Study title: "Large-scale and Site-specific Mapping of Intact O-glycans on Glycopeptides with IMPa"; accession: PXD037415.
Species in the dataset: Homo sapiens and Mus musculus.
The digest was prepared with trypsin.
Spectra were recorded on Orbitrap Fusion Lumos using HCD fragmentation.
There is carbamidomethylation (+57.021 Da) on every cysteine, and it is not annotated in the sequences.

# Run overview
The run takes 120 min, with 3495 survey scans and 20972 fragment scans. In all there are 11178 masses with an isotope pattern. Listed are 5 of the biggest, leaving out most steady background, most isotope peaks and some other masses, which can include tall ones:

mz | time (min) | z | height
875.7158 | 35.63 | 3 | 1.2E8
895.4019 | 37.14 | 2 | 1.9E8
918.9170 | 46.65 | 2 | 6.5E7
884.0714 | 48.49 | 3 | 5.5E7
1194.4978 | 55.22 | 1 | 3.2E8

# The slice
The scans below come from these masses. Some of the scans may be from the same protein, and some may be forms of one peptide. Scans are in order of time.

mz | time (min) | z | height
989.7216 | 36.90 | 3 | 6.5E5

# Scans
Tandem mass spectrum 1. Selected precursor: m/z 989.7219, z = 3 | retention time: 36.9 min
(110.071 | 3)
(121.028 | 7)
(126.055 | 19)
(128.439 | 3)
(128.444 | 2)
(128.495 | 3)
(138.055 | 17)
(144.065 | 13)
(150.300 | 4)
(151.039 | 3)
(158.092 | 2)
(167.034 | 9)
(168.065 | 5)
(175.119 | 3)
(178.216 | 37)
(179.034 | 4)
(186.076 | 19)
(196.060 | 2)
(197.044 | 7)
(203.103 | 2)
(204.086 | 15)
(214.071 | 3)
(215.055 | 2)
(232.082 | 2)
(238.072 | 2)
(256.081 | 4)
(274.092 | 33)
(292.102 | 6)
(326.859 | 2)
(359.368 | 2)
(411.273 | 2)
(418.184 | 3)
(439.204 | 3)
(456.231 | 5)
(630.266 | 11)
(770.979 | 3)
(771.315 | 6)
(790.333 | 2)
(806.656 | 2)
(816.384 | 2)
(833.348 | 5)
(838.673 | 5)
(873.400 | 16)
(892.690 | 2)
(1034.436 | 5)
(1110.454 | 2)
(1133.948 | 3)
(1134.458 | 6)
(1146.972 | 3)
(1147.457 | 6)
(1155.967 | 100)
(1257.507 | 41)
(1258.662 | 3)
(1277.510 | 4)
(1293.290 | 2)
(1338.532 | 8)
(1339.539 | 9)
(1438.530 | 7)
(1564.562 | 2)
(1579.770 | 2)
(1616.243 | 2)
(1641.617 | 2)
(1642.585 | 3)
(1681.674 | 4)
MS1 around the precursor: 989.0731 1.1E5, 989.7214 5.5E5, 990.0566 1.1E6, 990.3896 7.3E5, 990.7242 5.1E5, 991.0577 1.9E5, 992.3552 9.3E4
Peptide call: no reliable match

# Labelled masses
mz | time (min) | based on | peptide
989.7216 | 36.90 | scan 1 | unknown